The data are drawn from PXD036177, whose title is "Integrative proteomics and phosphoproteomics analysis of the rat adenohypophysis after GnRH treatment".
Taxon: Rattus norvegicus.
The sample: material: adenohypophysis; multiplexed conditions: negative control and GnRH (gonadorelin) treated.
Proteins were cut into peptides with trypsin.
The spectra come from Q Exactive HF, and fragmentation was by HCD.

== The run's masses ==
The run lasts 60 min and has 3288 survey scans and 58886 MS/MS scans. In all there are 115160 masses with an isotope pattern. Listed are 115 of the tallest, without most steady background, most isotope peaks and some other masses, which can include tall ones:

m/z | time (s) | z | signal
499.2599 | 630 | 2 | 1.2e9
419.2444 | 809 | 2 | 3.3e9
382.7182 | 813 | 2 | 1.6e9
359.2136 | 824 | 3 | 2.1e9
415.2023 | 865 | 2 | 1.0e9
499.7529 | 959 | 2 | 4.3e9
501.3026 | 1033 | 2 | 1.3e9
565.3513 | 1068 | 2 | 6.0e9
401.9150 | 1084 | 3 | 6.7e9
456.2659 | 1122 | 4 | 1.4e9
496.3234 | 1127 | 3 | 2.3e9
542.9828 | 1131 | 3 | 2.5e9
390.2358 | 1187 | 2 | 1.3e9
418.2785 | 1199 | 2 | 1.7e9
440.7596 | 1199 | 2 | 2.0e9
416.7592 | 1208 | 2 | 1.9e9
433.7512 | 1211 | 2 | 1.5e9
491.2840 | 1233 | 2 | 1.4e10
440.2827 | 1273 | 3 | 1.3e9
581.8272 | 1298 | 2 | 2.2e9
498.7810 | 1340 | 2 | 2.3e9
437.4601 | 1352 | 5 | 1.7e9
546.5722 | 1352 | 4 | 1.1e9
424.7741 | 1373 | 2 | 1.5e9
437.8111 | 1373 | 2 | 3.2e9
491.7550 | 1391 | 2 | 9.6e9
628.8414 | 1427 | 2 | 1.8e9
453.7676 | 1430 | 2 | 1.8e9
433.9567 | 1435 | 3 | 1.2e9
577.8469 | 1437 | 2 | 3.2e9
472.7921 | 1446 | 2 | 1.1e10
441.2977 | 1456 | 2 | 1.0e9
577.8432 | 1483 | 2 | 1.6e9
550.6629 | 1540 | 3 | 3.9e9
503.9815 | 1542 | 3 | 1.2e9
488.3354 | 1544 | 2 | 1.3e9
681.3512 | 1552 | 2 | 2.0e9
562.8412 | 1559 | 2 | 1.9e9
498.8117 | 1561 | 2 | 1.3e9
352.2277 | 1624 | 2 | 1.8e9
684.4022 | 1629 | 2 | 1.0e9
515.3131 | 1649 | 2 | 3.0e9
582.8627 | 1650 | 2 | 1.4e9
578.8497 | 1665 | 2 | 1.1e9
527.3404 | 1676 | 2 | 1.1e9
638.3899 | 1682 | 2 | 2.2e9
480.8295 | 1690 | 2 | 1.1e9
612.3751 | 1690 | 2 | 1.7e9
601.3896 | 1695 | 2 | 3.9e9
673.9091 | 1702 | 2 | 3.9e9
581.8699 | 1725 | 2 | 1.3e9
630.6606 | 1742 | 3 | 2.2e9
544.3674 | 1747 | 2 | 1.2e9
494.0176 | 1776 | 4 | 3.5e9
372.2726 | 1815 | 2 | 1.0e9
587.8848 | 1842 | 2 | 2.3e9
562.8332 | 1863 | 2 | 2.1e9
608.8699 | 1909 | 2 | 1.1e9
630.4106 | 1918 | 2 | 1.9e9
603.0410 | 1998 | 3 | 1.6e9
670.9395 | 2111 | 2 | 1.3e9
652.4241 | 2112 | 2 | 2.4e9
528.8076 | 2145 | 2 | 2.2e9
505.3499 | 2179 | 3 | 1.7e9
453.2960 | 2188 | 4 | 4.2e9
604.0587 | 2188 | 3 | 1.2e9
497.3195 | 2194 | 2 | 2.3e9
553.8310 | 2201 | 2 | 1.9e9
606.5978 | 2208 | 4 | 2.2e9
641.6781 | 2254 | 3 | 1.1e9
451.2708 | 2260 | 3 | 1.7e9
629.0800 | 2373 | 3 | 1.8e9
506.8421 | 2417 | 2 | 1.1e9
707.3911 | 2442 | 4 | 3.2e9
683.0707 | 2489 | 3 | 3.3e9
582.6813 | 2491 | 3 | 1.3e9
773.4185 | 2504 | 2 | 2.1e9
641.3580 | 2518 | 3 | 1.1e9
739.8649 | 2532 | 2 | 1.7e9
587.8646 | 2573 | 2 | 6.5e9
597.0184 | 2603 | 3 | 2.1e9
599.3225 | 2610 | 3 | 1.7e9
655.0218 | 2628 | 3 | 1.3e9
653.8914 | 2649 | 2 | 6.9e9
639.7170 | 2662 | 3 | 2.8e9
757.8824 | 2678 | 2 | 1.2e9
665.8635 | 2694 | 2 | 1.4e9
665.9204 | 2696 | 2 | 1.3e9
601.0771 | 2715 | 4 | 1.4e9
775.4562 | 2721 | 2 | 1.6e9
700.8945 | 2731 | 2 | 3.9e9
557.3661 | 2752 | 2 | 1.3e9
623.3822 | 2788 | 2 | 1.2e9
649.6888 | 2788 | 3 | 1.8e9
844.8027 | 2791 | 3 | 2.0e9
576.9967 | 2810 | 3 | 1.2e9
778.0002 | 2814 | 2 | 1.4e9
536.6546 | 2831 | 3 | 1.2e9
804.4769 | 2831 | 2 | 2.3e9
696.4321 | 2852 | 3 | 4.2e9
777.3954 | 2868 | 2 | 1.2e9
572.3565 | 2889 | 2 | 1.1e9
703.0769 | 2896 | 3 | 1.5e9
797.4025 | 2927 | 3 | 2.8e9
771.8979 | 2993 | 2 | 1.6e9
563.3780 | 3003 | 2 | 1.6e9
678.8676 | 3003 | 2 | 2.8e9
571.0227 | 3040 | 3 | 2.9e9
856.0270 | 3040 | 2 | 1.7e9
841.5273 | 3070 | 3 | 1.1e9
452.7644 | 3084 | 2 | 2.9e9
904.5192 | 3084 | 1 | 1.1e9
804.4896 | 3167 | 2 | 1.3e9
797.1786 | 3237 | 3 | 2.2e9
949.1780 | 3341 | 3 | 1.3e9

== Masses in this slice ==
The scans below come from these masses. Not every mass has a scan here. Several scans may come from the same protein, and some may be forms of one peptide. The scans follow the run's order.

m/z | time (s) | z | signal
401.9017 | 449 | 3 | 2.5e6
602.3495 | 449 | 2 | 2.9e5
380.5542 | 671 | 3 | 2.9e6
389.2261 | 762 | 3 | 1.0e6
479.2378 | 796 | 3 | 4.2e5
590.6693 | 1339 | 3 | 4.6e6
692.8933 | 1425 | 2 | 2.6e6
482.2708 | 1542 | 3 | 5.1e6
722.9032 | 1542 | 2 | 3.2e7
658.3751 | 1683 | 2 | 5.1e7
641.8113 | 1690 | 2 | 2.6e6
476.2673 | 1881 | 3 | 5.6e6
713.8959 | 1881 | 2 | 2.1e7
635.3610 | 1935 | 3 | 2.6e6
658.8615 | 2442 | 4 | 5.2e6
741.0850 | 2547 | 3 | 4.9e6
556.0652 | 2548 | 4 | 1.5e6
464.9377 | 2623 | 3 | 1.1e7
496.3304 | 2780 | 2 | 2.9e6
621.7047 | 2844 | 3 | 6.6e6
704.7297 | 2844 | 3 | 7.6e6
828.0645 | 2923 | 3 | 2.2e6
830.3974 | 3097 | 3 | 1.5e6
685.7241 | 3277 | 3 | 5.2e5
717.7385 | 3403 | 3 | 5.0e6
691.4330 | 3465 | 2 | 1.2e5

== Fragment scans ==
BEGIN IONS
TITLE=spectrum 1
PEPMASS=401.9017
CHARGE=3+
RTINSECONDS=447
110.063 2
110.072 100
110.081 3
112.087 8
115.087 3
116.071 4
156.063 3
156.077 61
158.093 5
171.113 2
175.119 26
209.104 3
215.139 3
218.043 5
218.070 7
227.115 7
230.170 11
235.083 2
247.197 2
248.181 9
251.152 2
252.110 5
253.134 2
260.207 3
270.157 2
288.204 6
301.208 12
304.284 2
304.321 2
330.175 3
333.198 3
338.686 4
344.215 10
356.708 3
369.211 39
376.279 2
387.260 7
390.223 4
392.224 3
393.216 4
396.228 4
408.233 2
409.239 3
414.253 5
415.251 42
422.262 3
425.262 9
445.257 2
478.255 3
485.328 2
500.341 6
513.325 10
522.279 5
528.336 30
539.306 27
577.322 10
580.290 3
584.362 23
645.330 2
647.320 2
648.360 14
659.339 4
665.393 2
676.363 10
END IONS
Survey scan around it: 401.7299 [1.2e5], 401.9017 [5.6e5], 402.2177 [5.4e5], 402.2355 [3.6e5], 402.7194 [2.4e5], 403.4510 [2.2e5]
Sequences that fit:
- [TMT6plex]-NAIHNHIR: 99%
From: Huntingtin (Htt, P51111)
Ions assigned: 175.119 = y(1); 288.204 = y(2); 425.262 = y(3); 539.306 = y(4); 270.157 = y(4)++; 676.363 = y(5); 338.686 = y(5)++; 344.215 = b(1); 415.251 = b(2); 528.336 = b(3); 665.393 = b(4); 333.198 = b(4)++; 390.223 = b(5)++; 158.093 = y(1)-NH3; 408.233 = y(3)-NH3; 522.279 = y(4)-NH3; 659.339 = y(5)-NH3; 330.175 = y(5)-NH3++; 387.260 = a(2); 500.341 = a(3); 396.228 = p-NH3+++; 251.152 = internal IH; 252.110 = internal HN; 110.072 = H immonium; 112.087 = R-NH3 immonium; 230.170 = cleaved tag

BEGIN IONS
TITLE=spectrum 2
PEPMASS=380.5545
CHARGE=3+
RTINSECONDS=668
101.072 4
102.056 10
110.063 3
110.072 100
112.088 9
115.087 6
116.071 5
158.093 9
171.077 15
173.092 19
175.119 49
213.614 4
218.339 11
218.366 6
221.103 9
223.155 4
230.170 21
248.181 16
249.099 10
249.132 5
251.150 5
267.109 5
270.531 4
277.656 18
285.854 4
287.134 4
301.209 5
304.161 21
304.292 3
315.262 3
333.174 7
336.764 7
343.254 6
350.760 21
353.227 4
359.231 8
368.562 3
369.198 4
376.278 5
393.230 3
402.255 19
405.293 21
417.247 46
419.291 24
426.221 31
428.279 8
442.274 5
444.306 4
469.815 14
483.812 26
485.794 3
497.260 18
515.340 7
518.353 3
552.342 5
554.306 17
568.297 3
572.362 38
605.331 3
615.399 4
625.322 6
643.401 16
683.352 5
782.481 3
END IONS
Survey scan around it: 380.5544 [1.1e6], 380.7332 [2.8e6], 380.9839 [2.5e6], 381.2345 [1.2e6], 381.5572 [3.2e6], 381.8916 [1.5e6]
Sequences that fit:
- [TMT6plex]-ATLGAAGGHR: 99%
From: D site-binding protein (Dbp, P16443)
Ions assigned: 175.119 = y(1); 369.198 = y(3); 426.221 = y(4); 213.614 = y(4)++; 497.260 = y(5); 249.132 = y(5)++; 568.297 = y(6); 625.322 = y(7); 301.209 = b(1); 402.255 = b(2); 515.340 = b(3); 572.362 = b(4); 643.401 = b(5); 158.093 = y(1)-NH3; 110.072 = H immonium; 112.088 = R-NH3 immonium; 230.170 = cleaved tag

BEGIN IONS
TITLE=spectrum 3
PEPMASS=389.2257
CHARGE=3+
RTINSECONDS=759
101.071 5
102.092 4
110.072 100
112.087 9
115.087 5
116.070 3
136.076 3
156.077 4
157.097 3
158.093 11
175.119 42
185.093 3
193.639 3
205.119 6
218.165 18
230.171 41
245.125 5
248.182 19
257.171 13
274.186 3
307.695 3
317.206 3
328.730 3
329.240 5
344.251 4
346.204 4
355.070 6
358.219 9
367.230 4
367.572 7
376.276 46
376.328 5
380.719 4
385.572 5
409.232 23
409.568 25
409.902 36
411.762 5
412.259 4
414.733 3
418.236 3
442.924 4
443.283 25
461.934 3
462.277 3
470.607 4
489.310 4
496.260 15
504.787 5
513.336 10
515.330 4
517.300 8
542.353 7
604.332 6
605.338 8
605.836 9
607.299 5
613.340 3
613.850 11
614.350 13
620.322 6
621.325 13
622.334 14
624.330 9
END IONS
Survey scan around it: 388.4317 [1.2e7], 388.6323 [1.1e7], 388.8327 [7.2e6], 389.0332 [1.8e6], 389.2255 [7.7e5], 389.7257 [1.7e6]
Sequences that fit:
- [TMT6plex]-VNVQSPHR: 95%
From: Huntingtin (Htt, P51111)
Ions assigned: 175.119 = y(1); 409.232 = y(3); 205.119 = y(3)++; 496.260 = y(4); 624.330 = y(5); 329.240 = b(1); 443.283 = b(2); 542.353 = b(3); 158.093 = y(1)-NH3; 607.299 = y(5)-NH3; 101.071 = Q immonium; 110.072 = H immonium; 112.087 = R-NH3 immonium; 230.171 = cleaved tag

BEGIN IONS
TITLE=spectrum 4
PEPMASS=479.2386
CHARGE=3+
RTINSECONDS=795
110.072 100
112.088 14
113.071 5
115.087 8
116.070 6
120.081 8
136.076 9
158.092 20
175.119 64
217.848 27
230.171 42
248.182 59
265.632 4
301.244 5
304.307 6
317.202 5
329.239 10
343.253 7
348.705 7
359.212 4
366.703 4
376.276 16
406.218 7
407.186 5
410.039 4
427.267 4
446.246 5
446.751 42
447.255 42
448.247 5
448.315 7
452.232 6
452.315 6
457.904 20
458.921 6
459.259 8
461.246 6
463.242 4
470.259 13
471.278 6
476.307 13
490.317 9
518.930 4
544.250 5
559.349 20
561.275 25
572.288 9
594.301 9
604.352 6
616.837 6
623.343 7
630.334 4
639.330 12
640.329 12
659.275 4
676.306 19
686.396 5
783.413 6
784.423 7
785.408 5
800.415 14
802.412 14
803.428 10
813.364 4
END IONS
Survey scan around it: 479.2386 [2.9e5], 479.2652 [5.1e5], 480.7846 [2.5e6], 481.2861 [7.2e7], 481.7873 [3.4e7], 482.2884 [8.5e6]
Sequences that fit:
- [TMT6plex]-VFM[Oxidation]HDNSQGR: 99%
From: Serine/threonine-protein kinase mTOR (Mtor, P42346)
Ions assigned: 175.119 = y(1); 561.275 = y(5); 676.306 = y(6); 813.364 = y(7); 407.186 = y(7)++; 329.239 = b(1); 476.307 = b(2); 623.343 = b(3); 158.092 = y(1)-NH3; 544.250 = y(5)-NH3; 659.275 = y(6)-NH3; 559.349 = b(3)-CH4SO; 301.244 = a(1); 448.315 = a(2); 457.904 = p-CH4SO+++; 110.072 = H immonium; 112.088 = R-NH3 immonium; 120.081 = F immonium; 230.171 = cleaved tag

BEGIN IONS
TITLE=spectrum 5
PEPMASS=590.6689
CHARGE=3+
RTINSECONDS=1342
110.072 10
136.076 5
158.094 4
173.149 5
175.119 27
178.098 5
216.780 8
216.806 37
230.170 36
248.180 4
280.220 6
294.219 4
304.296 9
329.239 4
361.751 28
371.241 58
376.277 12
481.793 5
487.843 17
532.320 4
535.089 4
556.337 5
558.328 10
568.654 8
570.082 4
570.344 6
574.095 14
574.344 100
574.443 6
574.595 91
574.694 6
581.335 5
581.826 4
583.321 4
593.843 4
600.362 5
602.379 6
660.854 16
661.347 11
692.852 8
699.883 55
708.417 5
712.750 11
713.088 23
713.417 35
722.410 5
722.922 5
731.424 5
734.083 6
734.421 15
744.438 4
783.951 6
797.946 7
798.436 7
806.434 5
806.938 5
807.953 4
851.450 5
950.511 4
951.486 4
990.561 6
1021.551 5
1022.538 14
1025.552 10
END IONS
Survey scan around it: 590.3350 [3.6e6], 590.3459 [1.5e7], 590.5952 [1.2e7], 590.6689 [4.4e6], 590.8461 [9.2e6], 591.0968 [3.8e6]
Sequences that fit:
- [TMT6plex]-TVGSLGQGTRPDPVR picked at isotope +1: 40%
From: ATP-dependent RNA helicase (Ddx10, D3ZBY5), if the peptide is right
Ions assigned: 175.119 = y(1); 371.241 = y(3); 583.321 = y(5); 1025.552 = y(9); 574.344 = b(4); 593.843 = b(10)++; 699.883 = b(12)++; 797.946 = b(14)++; 158.094 = y(1)-NH3; 556.337 = b(4)-H2O; 230.170 = cleaved tag

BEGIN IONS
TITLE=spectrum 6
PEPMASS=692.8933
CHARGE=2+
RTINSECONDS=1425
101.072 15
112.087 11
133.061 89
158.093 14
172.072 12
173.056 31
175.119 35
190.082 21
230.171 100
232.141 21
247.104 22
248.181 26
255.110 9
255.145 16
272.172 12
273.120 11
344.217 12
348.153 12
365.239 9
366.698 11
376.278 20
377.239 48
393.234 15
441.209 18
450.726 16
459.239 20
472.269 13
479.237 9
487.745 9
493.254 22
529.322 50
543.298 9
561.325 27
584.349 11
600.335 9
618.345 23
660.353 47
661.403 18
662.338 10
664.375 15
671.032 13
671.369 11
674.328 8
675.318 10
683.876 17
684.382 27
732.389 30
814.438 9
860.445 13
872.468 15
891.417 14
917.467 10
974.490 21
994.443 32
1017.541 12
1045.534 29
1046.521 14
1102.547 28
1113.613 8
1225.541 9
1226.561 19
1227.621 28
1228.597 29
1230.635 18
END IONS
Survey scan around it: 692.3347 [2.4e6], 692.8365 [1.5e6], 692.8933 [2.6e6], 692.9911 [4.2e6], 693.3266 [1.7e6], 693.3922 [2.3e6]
Sequences that fit:
- [TMT6plex]-NQVTEAIQPR: 90%
From: ATP-dependent RNA helicase (Ddx10, D3ZBY5)
Ions assigned: 175.119 = y(1); 272.172 = y(2); 584.349 = y(5); 814.438 = y(7); 344.217 = b(1); 472.269 = b(2); 872.468 = b(6); 1113.613 = b(8); 158.093 = y(1)-NH3; 255.145 = y(2)-NH3; 683.876 = p-H2O++; 684.382 = p-NH3++; 101.072 = Q immonium; 112.087 = R-NH3 immonium; 230.171 = cleaved tag

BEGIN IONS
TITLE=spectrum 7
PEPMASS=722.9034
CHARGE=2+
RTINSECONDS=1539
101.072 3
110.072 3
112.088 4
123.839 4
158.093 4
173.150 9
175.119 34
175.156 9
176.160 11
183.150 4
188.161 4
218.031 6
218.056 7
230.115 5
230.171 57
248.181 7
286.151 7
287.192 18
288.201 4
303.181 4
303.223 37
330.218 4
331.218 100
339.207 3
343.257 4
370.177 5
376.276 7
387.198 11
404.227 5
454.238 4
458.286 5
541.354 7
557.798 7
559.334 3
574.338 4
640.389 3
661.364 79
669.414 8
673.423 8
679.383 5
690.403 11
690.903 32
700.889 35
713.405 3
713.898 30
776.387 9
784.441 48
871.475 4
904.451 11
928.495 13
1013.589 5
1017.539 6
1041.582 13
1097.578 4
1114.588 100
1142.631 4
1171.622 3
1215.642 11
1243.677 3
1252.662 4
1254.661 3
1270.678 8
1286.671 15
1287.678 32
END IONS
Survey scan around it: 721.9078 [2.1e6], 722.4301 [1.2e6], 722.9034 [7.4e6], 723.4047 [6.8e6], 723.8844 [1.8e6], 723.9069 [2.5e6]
Sequences that fit:
- [TMT6plex]-TPLQDSGITQR: 99%
From: tRNA N6-adenosine threonylcarbamoyltransferase (Osgep, Q9WVS2)
Ions assigned: 175.119 = y(1); 303.181 = y(2); 404.227 = y(3); 574.338 = y(5); 661.364 = y(6); 776.387 = y(7); 904.451 = y(8); 1017.539 = y(9); 1114.588 = y(10); 557.798 = y(10)++; 331.218 = b(1); 541.354 = b(3); 669.414 = b(4); 784.441 = b(5); 871.475 = b(6); 928.495 = b(7); 1041.582 = b(8); 1142.631 = b(9); 1270.678 = b(10); 158.093 = y(1)-NH3; 286.151 = y(2)-NH3; 387.198 = y(3)-NH3; 303.223 = a(1); 1013.589 = a(8); 713.898 = p-H2O++; 230.115 = internal TQ; 101.072 = Q immonium; 112.088 = R-NH3 immonium; 230.171 = cleaved tag

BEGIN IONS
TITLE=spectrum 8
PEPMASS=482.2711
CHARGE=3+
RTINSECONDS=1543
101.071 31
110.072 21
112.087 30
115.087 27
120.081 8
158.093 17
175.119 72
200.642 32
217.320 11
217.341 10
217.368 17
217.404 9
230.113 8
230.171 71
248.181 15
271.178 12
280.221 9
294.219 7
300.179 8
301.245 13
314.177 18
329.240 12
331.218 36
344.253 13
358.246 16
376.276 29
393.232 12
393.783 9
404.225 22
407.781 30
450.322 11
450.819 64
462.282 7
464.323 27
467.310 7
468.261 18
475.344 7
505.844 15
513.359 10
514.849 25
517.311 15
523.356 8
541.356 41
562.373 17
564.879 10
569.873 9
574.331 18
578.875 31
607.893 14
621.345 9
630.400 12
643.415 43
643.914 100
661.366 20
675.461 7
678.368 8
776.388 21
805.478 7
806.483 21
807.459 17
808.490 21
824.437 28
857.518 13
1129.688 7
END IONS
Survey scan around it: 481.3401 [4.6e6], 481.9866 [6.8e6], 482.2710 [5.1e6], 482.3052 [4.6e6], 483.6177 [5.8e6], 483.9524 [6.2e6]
Same neutral mass as scan 7, in a different charge state and at about the same time. Shared peaks include scan 7's b(1), b(3), y(1), y(3), y(5), y(6) and y(7).
Sequences that fit:
- [TMT6plex]-TPLQDSGITQR: 99%
From: tRNA N6-adenosine threonylcarbamoyltransferase (Osgep, Q9WVS2)
Ions assigned: 175.119 = y(1); 404.225 = y(3); 517.311 = y(4); 574.331 = y(5); 661.366 = y(6); 776.388 = y(7); 331.218 = b(1); 541.356 = b(3); 158.093 = y(1)-NH3; 513.359 = a(3); 101.071 = Q immonium; 112.087 = R-NH3 immonium; 230.171 = cleaved tag

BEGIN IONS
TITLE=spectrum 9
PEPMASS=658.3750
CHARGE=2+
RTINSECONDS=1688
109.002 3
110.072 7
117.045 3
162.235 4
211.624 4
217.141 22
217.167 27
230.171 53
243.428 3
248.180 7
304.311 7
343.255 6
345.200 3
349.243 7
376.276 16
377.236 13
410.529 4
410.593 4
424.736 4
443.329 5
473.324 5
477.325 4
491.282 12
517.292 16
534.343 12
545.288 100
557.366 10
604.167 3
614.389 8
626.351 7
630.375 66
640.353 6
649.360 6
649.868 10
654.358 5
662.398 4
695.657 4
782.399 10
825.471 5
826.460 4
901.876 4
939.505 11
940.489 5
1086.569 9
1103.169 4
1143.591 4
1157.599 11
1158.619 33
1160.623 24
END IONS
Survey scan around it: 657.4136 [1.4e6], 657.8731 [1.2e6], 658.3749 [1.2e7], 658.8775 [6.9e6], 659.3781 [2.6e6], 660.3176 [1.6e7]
Sequences that fit:
- [TMT6plex]-FNYQGTK[TMT6plex]: 99%
From: BOS complex subunit NCLN (Ncln, Q5XIA1)
Ions assigned: 376.276 = y(1); 477.325 = y(2); 534.343 = y(3); 662.398 = y(4); 825.471 = y(5); 939.505 = y(6); 377.236 = b(1); 491.282 = b(2); 782.399 = b(4); 940.489 = b(6); 349.243 = a(1); 626.351 = a(3); 649.360 = p-H2O++; 649.868 = p-NH3++; 230.171 = cleaved tag

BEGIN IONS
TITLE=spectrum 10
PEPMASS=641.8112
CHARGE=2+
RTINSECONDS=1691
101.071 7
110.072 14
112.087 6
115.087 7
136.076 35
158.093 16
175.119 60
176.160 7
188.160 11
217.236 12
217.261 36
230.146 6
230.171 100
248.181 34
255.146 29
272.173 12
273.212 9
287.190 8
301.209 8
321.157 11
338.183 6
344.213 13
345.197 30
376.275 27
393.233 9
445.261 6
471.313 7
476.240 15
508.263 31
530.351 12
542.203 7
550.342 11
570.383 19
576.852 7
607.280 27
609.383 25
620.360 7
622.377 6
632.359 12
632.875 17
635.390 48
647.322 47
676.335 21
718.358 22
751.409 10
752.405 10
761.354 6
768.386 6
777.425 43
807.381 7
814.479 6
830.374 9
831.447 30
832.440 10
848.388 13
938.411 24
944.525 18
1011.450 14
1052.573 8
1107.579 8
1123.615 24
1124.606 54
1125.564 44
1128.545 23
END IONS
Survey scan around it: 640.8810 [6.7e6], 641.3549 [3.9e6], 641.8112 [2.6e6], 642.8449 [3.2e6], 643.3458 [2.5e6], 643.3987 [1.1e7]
Sequences that fit:
- [TMT6plex]-DMMPGSYPR: 99%
From: NADH dehydrogenase [ubiquinone] 1 beta subcomplex subunit 8, mitochondrial (Ndufb8, B2RYS8)
Ions assigned: 175.119 = y(1); 272.173 = y(2); 676.335 = y(6); 807.381 = y(7); 938.411 = y(8); 345.197 = b(1); 476.240 = b(2); 607.280 = b(3); 761.354 = b(5); 848.388 = b(6); 1011.450 = b(7); 158.093 = y(1)-NH3; 255.146 = y(2)-NH3; 830.374 = b(6)-H2O; 112.087 = R-NH3 immonium; 136.076 = Y immonium; 230.171 = cleaved tag
Probably co-isolated: [TMT6plex]-GGTSDALLYR/2 at m/z 641.35, with 338.183 = y(2); 344.213 = b(2); 445.261 = b(3); 635.390 = y(5); 647.322 = b(5); 718.358 = b(6); 831.447 = b(7); 944.525 = b(8)

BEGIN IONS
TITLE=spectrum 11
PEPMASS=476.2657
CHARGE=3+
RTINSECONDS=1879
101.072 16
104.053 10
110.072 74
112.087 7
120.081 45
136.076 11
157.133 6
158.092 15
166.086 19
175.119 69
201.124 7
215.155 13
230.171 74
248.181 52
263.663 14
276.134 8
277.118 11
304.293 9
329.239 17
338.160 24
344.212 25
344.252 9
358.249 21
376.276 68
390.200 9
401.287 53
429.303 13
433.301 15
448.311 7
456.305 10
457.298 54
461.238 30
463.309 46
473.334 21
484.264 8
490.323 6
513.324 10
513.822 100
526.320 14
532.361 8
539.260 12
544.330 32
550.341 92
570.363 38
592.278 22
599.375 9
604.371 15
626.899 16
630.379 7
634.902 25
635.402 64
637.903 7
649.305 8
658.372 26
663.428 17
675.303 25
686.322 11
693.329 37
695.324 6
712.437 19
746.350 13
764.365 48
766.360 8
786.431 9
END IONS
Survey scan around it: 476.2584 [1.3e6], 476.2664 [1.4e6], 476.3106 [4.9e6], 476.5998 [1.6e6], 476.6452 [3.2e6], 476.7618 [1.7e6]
Sequences that fit:
- [TMT6plex]-C[Carbamidomethyl]AMTALSSK[TMT6plex]: 99%
From: T-complex protein 1 subunit eta (Cct7, A0A8I6AR12)
Ions assigned: 376.276 = y(1); 463.309 = y(2); 550.341 = y(3); 663.428 = y(4); 390.200 = b(1); 461.238 = b(2); 592.278 = b(3); 693.329 = b(4); 764.365 = b(5); 746.350 = b(5)-H2O; 104.053 = M immonium; 230.171 = cleaved tag

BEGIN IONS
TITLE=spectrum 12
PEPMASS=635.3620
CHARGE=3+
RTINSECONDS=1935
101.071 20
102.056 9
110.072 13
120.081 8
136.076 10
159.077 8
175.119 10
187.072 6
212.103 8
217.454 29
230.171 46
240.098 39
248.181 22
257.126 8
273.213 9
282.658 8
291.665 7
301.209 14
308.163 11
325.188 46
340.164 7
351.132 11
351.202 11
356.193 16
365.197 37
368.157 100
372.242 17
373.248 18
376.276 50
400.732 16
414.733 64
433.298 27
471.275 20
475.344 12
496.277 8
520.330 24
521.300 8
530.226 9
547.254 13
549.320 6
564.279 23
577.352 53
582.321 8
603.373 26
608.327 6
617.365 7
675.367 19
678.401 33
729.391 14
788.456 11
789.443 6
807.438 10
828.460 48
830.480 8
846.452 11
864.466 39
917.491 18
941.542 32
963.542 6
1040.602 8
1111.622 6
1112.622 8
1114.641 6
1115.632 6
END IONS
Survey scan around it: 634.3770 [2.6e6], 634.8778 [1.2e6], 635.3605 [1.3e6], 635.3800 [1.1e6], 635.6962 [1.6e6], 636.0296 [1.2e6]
Sequences that fit:
- [TMT6plex]-HQSFVLVGETGSGK[TMT6plex]: 99%
From: RNA helicase (Dhx15, D3ZD97)
Ions assigned: 376.276 = y(1); 433.298 = y(2); 520.330 = y(3); 577.352 = y(4); 678.401 = y(5); 807.438 = y(6); 864.466 = y(7); 963.542 = y(8); 582.321 = b(3); 291.665 = b(3)++; 729.391 = b(4); 365.197 = b(4)++; 828.460 = b(5); 414.733 = b(5)++; 941.542 = b(6); 471.275 = b(6)++; 1040.602 = b(7); 549.320 = b(8)++; 846.452 = y(7)-H2O; 282.658 = b(3)-H2O++; 356.193 = b(4)-H2O++; 159.077 = internal TG; 187.072 = internal GE; 101.071 = Q immonium; 102.056 = E immonium; 110.072 = H immonium; 120.081 = F immonium; 230.171 = cleaved tag

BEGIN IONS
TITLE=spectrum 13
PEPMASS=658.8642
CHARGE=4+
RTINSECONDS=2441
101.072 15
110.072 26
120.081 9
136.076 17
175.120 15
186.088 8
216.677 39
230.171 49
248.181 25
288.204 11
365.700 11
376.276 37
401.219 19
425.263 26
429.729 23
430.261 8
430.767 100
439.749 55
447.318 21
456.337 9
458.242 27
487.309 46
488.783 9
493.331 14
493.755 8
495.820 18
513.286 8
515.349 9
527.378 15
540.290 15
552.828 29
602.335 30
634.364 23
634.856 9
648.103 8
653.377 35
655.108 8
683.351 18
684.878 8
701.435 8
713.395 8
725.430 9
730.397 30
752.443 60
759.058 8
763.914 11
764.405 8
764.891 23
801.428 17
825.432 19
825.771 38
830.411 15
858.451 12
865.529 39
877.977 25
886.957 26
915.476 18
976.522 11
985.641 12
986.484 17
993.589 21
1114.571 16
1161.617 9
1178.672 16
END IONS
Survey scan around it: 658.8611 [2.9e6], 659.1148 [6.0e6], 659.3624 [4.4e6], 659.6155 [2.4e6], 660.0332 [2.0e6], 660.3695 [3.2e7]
Sequences that fit:
- [TMT6plex]-K[TMT6plex]GTDIMYTGTLDC[Carbamidomethyl]WRK[TMT6plex]: 99%
From: ADP/ATP translocase 2 (Slc25a5, Q09073)
Ions assigned: 376.276 = y(1); 439.749 = y(4)++; 683.351 = y(9)++; 764.891 = y(10)++; 830.411 = y(11)++; 886.957 = y(12)++; 430.767 = b(4)++; 487.309 = b(5)++; 552.828 = b(6)++; 634.364 = b(7)++; 684.878 = b(8)++; 713.395 = b(9)++; 763.914 = b(10)++; 877.977 = b(12)++; 515.349 = y(2)-NH3; 701.435 = y(3)-NH3; 986.484 = y(14)-NH3++; 136.076 = Y immonium; 230.171 = cleaved tag

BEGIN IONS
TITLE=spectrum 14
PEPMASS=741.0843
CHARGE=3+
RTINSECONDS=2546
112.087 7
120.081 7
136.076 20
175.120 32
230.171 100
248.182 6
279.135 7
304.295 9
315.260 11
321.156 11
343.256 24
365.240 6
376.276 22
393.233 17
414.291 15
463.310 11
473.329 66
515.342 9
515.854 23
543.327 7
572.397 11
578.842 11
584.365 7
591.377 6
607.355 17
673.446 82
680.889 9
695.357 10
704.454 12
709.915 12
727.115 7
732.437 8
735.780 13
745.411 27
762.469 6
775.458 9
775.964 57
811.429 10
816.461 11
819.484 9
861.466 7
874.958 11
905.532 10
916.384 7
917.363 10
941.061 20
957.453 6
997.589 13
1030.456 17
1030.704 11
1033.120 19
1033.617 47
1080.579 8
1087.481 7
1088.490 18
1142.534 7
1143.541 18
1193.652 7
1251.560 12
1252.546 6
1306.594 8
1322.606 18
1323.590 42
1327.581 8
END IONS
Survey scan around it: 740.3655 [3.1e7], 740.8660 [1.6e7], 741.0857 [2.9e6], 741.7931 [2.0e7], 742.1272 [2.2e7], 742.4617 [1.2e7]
Sequences that fit:
- [TMT6plex]-K[TMT6plex]TFSYAGFEMQPK[TMT6plex]: 99%
From: T-complex protein 1 subunit eta (Cct7, A0A8I6AR12)
Ions assigned: 376.276 = y(1); 473.329 = y(2); 732.437 = y(4); 861.466 = y(5); 543.327 = b(5)++; 578.842 = b(6)++; 607.355 = b(7)++; 680.889 = b(8)++; 745.411 = b(9)++; 874.958 = b(11)++; 584.365 = y(3)-NH3; 120.081 = F immonium; 136.076 = Y immonium; 230.171 = cleaved tag
Probably co-isolated: [TMT6plex]-LATATETYIK[TMT6plex]PISK[TMT6plex]/3 at m/z 741.79, with 414.291 = b(2); 463.310 = y(2); 515.342 = b(3); 673.446 = y(4); 1030.704 = y(5); 1080.579 = b(8)

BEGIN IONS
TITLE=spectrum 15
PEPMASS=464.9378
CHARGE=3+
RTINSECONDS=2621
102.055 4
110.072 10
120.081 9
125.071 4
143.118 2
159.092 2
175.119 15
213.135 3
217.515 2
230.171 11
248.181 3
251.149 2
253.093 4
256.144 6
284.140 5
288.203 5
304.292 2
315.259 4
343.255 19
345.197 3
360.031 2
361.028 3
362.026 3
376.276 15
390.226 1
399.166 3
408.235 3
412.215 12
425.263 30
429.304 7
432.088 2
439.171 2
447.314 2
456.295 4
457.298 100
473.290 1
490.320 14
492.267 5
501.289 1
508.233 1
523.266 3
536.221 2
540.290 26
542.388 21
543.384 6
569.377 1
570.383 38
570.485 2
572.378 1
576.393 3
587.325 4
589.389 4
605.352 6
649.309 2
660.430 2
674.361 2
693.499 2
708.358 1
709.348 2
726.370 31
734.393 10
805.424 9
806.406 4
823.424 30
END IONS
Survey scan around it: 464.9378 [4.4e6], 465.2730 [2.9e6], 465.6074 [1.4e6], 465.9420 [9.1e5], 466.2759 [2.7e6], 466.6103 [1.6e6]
Sequences that fit:
- [TMT6plex]-LNIPWDHIR: 99%
From: L-aminoadipate-semialdehyde dehydrogenase-phosphopantetheinyl transferase (Aasdhppt, B2RYJ4)
Ions assigned: 175.119 = y(1); 288.203 = y(2); 425.263 = y(3); 213.135 = y(3)++; 540.290 = y(4); 726.370 = y(5); 823.424 = y(6); 412.215 = y(6)++; 343.255 = b(1); 457.298 = b(2); 570.383 = b(3); 408.235 = y(3)-NH3; 523.266 = y(4)-NH3; 708.358 = y(5)-H2O; 709.348 = y(5)-NH3; 315.259 = a(1); 429.304 = a(2); 542.388 = a(3); 251.149 = internal HI; 253.093 = internal DH; 256.144 = internal PW-CO; 284.140 = internal PW; 399.166 = internal PWD; 439.171 = internal WDH; 649.309 = internal PWDHI; 110.072 = H immonium; 159.092 = W immonium; 230.171 = cleaved tag
Probably co-isolated: [TMT6plex]-DFLEAVNK[TMT6plex]/3 at m/z 465.28, with 376.276 = y(1); 490.320 = y(2); 492.267 = b(2); 589.389 = y(3); 605.352 = b(3); 660.430 = y(4); 734.393 = b(4)

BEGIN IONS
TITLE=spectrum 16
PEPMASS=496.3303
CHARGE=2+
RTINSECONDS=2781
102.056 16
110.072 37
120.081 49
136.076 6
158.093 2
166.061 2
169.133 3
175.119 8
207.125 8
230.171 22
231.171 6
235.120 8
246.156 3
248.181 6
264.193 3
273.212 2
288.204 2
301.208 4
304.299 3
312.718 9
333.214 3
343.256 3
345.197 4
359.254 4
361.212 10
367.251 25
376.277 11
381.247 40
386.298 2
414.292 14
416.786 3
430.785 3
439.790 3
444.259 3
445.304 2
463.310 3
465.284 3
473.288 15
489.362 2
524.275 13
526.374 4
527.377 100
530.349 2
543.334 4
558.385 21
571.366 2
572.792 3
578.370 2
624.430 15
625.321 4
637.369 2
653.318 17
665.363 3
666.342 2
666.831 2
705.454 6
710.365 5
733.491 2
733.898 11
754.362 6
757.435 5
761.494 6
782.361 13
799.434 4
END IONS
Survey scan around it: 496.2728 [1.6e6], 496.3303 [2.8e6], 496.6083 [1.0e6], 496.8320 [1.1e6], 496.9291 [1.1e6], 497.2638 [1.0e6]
Sequences that fit:
- [TMT6plex]-ALLPHVL: 85%
- [TMT6plex]-AILPHVI: 10%
Mass alone cannot separate the I and L versions.
From: Huntingtin (Htt, P51111)
Ions assigned (first sequence): 231.171 = y(2); 465.284 = y(4); 578.370 = y(5); 301.208 = b(1); 414.292 = b(2); 527.377 = b(3); 624.430 = b(4); 761.494 = b(5); 381.247 = b(5)++; 430.785 = b(6)++; 273.212 = a(1); 386.298 = a(2); 733.491 = a(5); 110.072 = H immonium; 230.171 = cleaved tag

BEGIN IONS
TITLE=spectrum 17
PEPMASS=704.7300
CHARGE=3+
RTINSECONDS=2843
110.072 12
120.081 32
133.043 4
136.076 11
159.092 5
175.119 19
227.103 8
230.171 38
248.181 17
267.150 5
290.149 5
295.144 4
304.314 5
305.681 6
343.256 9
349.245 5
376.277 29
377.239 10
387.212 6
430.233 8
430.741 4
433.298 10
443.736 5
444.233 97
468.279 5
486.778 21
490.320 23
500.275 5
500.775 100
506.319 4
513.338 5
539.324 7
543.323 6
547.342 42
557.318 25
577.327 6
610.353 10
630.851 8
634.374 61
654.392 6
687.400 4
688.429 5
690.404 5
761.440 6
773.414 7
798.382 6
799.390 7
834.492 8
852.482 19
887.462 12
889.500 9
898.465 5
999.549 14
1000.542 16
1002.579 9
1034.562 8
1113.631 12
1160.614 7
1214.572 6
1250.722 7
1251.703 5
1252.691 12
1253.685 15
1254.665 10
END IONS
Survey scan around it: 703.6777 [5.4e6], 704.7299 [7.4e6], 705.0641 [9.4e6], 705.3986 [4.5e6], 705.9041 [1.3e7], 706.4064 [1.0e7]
Sequences that fit:
- [TMT6plex]-THAAYNLLFFASGGGK[TMT6plex]: 99%
From: BOS complex subunit NCLN (Ncln, Q5XIA1)
Ions assigned: 376.277 = y(1); 433.298 = y(2); 490.320 = y(3); 547.342 = y(4); 634.374 = y(5); 852.482 = y(7); 999.549 = y(8); 500.275 = y(8)++; 468.279 = b(2); 610.353 = b(4); 305.681 = b(4)++; 773.414 = b(5); 387.212 = b(5)++; 887.462 = b(6); 444.233 = b(6)++; 1000.542 = b(7); 500.775 = b(7)++; 1113.631 = b(8); 557.318 = b(8)++; 630.851 = b(9)++; 687.400 = y(6)-H2O; 267.150 = internal FF-CO; 295.144 = internal FF; 110.072 = H immonium; 120.081 = F immonium; 136.076 = Y immonium; 230.171 = cleaved tag

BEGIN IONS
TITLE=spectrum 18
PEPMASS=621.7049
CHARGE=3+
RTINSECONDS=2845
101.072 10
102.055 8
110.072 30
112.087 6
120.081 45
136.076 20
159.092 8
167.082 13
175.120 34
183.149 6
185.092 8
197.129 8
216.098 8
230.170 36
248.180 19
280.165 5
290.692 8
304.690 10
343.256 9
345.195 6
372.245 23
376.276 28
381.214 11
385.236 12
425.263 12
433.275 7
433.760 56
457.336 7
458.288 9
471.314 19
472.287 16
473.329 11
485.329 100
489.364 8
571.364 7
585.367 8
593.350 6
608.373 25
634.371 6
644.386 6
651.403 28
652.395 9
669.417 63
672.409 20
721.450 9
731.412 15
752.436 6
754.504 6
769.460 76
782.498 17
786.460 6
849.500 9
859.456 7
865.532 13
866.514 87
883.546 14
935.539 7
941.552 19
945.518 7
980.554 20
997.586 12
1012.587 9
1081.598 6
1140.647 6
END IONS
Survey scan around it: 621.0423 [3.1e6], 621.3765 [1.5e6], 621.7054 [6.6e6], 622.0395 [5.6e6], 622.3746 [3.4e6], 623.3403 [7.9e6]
Sequences that fit:
- [TMT6plex]-AALPSLTNPPSLSPIR: 99%
From: Huntingtin (Htt, P51111)
Ions assigned: 175.120 = y(1); 472.287 = y(4); 585.367 = y(5); 672.409 = y(6); 769.460 = y(7); 385.236 = y(7)++; 866.514 = y(8); 433.760 = y(8)++; 980.554 = y(9); 1081.598 = y(10); 372.245 = b(2); 485.329 = b(3); 669.417 = b(5); 782.498 = b(6); 883.546 = b(7); 997.586 = b(8); 752.436 = y(7)-NH3; 849.500 = y(8)-NH3; 651.403 = b(5)-H2O; 865.532 = b(7)-H2O; 457.336 = a(3); 754.504 = a(6); 167.082 = internal PS-H2O; 185.092 = internal PS; 216.098 = internal TN; 112.087 = R-NH3 immonium; 230.170 = cleaved tag

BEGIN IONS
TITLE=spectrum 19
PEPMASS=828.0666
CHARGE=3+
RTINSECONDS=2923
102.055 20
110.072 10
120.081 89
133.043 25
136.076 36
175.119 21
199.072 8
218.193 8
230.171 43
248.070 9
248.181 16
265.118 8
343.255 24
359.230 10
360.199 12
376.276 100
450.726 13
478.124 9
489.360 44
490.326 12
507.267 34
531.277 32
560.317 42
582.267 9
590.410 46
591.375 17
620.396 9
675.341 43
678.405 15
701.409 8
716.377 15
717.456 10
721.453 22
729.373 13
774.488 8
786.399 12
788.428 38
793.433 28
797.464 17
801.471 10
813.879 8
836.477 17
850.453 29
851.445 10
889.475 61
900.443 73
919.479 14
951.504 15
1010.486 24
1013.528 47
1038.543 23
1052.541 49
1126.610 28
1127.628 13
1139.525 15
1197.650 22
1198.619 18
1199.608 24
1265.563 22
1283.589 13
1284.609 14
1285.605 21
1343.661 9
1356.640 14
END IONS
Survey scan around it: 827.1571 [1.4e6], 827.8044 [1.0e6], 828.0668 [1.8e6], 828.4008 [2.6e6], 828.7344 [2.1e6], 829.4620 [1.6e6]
Sequences that fit:
- [TMT6plex]-LFTSDGC[Carbamidomethyl]EGSFYTLDSLNAR: 99%
From: Huntingtin (Htt, P51111)
Ions assigned: 175.119 = y(1); 360.199 = y(3); 560.317 = y(5); 675.341 = y(6); 788.428 = y(7); 889.475 = y(8); 1052.541 = y(9); 1199.608 = y(10); 1343.661 = y(12); 343.255 = b(1); 490.326 = b(2); 591.375 = b(3); 678.405 = b(4); 793.433 = b(5); 850.453 = b(6); 1010.486 = b(7); 1139.525 = b(8); 1283.589 = b(10); 1265.563 = b(10)-H2O; 265.118 = internal YT; 102.055 = E immonium; 120.081 = F immonium; 133.043 = C(cam) immonium; 136.076 = Y immonium; 230.171 = cleaved tag

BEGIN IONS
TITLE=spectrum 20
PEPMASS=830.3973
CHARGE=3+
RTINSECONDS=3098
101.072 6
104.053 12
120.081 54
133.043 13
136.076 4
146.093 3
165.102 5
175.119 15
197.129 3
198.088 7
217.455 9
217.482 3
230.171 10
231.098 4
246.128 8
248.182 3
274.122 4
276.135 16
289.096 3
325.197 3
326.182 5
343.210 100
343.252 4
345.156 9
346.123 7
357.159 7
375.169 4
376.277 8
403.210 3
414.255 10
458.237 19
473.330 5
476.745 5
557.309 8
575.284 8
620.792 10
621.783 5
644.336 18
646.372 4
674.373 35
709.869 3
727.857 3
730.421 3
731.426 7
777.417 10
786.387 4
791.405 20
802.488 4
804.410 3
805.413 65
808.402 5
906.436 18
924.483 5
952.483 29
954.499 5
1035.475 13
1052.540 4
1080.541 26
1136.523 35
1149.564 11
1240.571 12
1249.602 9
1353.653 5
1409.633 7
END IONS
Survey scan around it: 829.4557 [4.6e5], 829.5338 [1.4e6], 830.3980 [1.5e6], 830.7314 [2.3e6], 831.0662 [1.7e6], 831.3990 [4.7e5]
Sequences that fit:
- [TMT6plex]-PSPYMFQC[Carbamidomethyl]ITEDFSVDPAR: 99%
From: Chronophin (Pdxp, Q8VD52)
Ions assigned: 175.119 = y(1); 343.210 = y(3); 458.237 = y(4); 557.309 = y(5); 644.336 = y(6); 791.405 = y(7); 906.436 = y(8); 1035.475 = y(9); 1136.523 = y(10); 1249.602 = y(11); 1409.633 = y(12); 414.255 = b(2); 674.373 = b(4); 805.413 = b(5); 952.483 = b(6); 1080.541 = b(7); 1240.571 = b(8); 1353.653 = b(9); 325.197 = y(3)-H2O; 326.182 = y(3)-NH3; 777.417 = a(5); 924.483 = a(6); 1052.540 = a(7); 231.098 = internal TE; 246.128 = internal C[Carbamidomethyl]I-CO; 274.122 = internal C[Carbamidomethyl]I; 276.135 = internal FQ; 289.096 = internal QC[Carbamidomethyl]; 346.123 = internal TED; 357.159 = internal C[Carbamidomethyl]IT-H2O; 375.169 = internal C[Carbamidomethyl]IT; 101.072 = Q immonium; 104.053 = M immonium; 120.081 = F immonium; 133.043 = C(cam) immonium; 136.076 = Y immonium; 230.171 = cleaved tag

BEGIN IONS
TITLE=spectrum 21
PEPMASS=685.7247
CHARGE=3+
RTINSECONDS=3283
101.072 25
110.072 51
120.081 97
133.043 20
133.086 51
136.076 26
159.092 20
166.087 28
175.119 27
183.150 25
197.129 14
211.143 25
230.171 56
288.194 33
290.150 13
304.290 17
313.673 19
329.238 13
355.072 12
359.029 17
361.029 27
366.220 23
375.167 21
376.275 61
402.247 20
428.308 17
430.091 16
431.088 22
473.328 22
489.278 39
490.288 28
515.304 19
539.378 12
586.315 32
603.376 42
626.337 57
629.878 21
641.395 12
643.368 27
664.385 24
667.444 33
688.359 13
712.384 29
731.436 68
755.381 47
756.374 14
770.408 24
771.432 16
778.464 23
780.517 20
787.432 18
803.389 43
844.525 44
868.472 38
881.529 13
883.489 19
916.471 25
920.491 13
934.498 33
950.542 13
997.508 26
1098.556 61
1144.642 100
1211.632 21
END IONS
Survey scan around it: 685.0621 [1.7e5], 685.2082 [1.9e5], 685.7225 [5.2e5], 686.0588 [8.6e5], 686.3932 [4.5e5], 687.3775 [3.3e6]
Sequences that fit:
- [TMT6plex]-M[Oxidation]LIQILTELEHSGIGR: 99%
From: Serine/threonine-protein kinase mTOR (Mtor, P42346)
Ions assigned: 175.119 = y(1); 402.247 = y(4); 489.278 = y(5); 626.337 = y(6); 313.673 = y(6)++; 755.381 = y(7); 868.472 = y(8); 997.508 = y(9); 1098.556 = y(10); 1211.632 = y(11); 490.288 = b(2); 603.376 = b(3); 731.436 = b(4); 844.525 = b(5); 539.378 = b(3)-CH4SO; 780.517 = b(5)-CH4SO; 664.385 = p-CH4SO+++; 101.072 = Q immonium; 110.072 = H immonium; 230.171 = cleaved tag

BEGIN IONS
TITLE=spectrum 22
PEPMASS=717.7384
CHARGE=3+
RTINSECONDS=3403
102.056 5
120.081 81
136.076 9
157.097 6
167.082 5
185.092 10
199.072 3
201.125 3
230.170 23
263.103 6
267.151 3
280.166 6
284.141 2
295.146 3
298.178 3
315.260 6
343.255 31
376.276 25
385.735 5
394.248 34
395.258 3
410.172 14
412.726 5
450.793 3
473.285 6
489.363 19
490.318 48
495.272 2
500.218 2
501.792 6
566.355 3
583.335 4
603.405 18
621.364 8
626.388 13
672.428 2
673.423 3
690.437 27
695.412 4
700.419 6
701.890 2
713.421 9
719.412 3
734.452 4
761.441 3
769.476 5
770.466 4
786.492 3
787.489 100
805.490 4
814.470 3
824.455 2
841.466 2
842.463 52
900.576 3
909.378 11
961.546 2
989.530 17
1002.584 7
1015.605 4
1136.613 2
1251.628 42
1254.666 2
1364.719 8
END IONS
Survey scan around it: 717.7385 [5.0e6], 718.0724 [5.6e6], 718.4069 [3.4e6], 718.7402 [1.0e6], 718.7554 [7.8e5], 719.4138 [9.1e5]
Sequences that fit:
- [TMT6plex]-IPWSEFFDLPSLNK[TMT6plex]: 99%
From: GDP-fucose protein O-fucosyltransferase 2 (Pofut2, D3ZUN5)
Ions assigned: 376.276 = y(1); 490.318 = y(2); 603.405 = y(3); 690.437 = y(4); 787.489 = y(5); 394.248 = y(5)++; 900.576 = y(6); 450.793 = y(6)++; 1015.605 = y(7); 343.255 = b(1); 626.388 = b(3); 713.421 = b(4); 842.463 = b(5); 989.530 = b(6); 1136.613 = b(7); 1251.628 = b(8); 1364.719 = b(9); 672.428 = y(4)-H2O; 769.476 = y(5)-H2O; 770.466 = y(5)-NH3; 385.735 = y(5)-NH3++; 695.412 = b(4)-H2O; 824.455 = b(5)-H2O; 315.260 = a(1); 814.470 = a(5); 157.097 = internal PS-CO; 167.082 = internal PS-H2O; 185.092 = internal PS; 201.125 = internal SL; 263.103 = internal FD; 267.151 = internal FF-CO; 280.166 = internal LPS-H2O; 284.141 = internal PW; 295.146 = internal FF; 298.178 = internal LPS; 410.172 = internal FFD; 500.218 = internal PWSE; 102.056 = E immonium; 120.081 = F immonium; 230.170 = cleaved tag

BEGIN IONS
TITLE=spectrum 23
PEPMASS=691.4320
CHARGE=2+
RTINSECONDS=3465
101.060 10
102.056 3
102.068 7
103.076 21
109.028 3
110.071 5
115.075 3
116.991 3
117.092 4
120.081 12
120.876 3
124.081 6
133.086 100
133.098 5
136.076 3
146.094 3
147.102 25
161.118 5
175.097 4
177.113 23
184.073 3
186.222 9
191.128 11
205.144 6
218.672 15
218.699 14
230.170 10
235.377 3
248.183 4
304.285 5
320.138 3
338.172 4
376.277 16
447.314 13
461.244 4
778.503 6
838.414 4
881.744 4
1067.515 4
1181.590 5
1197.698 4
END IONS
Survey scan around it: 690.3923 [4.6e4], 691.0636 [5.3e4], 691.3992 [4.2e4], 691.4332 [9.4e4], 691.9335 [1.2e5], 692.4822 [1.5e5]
Sequences that fit: unidentified

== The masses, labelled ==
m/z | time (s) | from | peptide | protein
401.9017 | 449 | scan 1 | [TMT6plex]-NAIHNHIR | Htt
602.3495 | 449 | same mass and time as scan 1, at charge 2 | [TMT6plex]-NAIHNHIR | Htt
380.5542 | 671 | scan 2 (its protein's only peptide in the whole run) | [TMT6plex]-ATLGAAGGHR | Dbp (rests on one peptide)
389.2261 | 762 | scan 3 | [TMT6plex]-VNVQSPHR | Htt
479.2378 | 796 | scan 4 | [TMT6plex]-VFM[Oxidation]HDNSQGR | Mtor
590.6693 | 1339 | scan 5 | [TMT6plex]-TVGSLGQGTRPDPVR picked at isotope +1 (only a guess) | Ddx10, if the peptide is right
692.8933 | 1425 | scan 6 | [TMT6plex]-NQVTEAIQPR | Ddx10
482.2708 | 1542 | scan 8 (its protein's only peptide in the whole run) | [TMT6plex]-TPLQDSGITQR | Osgep (rests on one peptide)
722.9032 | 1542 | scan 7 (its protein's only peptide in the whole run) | [TMT6plex]-TPLQDSGITQR | Osgep (rests on one peptide)
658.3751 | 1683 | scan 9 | [TMT6plex]-FNYQGTK[TMT6plex] | Ncln
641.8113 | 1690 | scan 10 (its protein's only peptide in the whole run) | [TMT6plex]-DMMPGSYPR | Ndufb8 (rests on one peptide)
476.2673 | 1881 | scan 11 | [TMT6plex]-C[Carbamidomethyl]AMTALSSK[TMT6plex] | Cct7
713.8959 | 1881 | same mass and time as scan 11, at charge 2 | [TMT6plex]-C[Carbamidomethyl]AMTALSSK[TMT6plex] | Cct7
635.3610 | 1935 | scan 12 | [TMT6plex]-HQSFVLVGETGSGK[TMT6plex] | Dhx15
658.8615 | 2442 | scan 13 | [TMT6plex]-K[TMT6plex]GTDIMYTGTLDC[Carbamidomethyl]WRK[TMT6plex] | Slc25a5
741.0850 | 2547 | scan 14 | [TMT6plex]-K[TMT6plex]TFSYAGFEMQPK[TMT6plex] | Cct7
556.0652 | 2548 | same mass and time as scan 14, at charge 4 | [TMT6plex]-K[TMT6plex]TFSYAGFEMQPK[TMT6plex] | Cct7
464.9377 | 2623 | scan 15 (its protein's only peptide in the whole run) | [TMT6plex]-LNIPWDHIR | Aasdhppt (rests on one peptide)
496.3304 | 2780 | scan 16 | [TMT6plex]-ALLPHVL | Htt
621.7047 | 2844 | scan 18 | [TMT6plex]-AALPSLTNPPSLSPIR | Htt
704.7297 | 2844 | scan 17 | [TMT6plex]-THAAYNLLFFASGGGK[TMT6plex] | Ncln
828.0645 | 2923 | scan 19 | [TMT6plex]-LFTSDGC[Carbamidomethyl]EGSFYTLDSLNAR | Htt
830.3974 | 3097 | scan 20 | [TMT6plex]-PSPYMFQC[Carbamidomethyl]ITEDFSVDPAR | Pdxp
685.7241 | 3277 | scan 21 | [TMT6plex]-M[Oxidation]LIQILTELEHSGIGR | Mtor
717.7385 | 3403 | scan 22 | [TMT6plex]-IPWSEFFDLPSLNK[TMT6plex] | Pofut2
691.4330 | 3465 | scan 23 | no label | -

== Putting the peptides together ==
- Scans 1, 3, 16, 18 and 19: 5 peptides of Huntingtin (Htt, P51111). These scans cover residues 1138-1153, 1387-1394, 1773-1792, 2875-2882 and 3039-3045 of its 3110 residues.
- Scans 4 and 21: 2 peptides of Serine/threonine-protein kinase mTOR (Mtor, P42346). These scans cover residues 733-748 and 1081-1090 of its 2549 residues.
- Scans 9 and 17: 2 peptides of BOS complex subunit NCLN (Ncln, Q5XIA1). These scans cover residues 264-286 of its 563 residues.
- Scans 11 and 14: 2 peptides of T-complex protein 1 subunit eta (Cct7, A0A8I6AR12). These scans cover residues 158-166 and 218-230 of its 544 residues.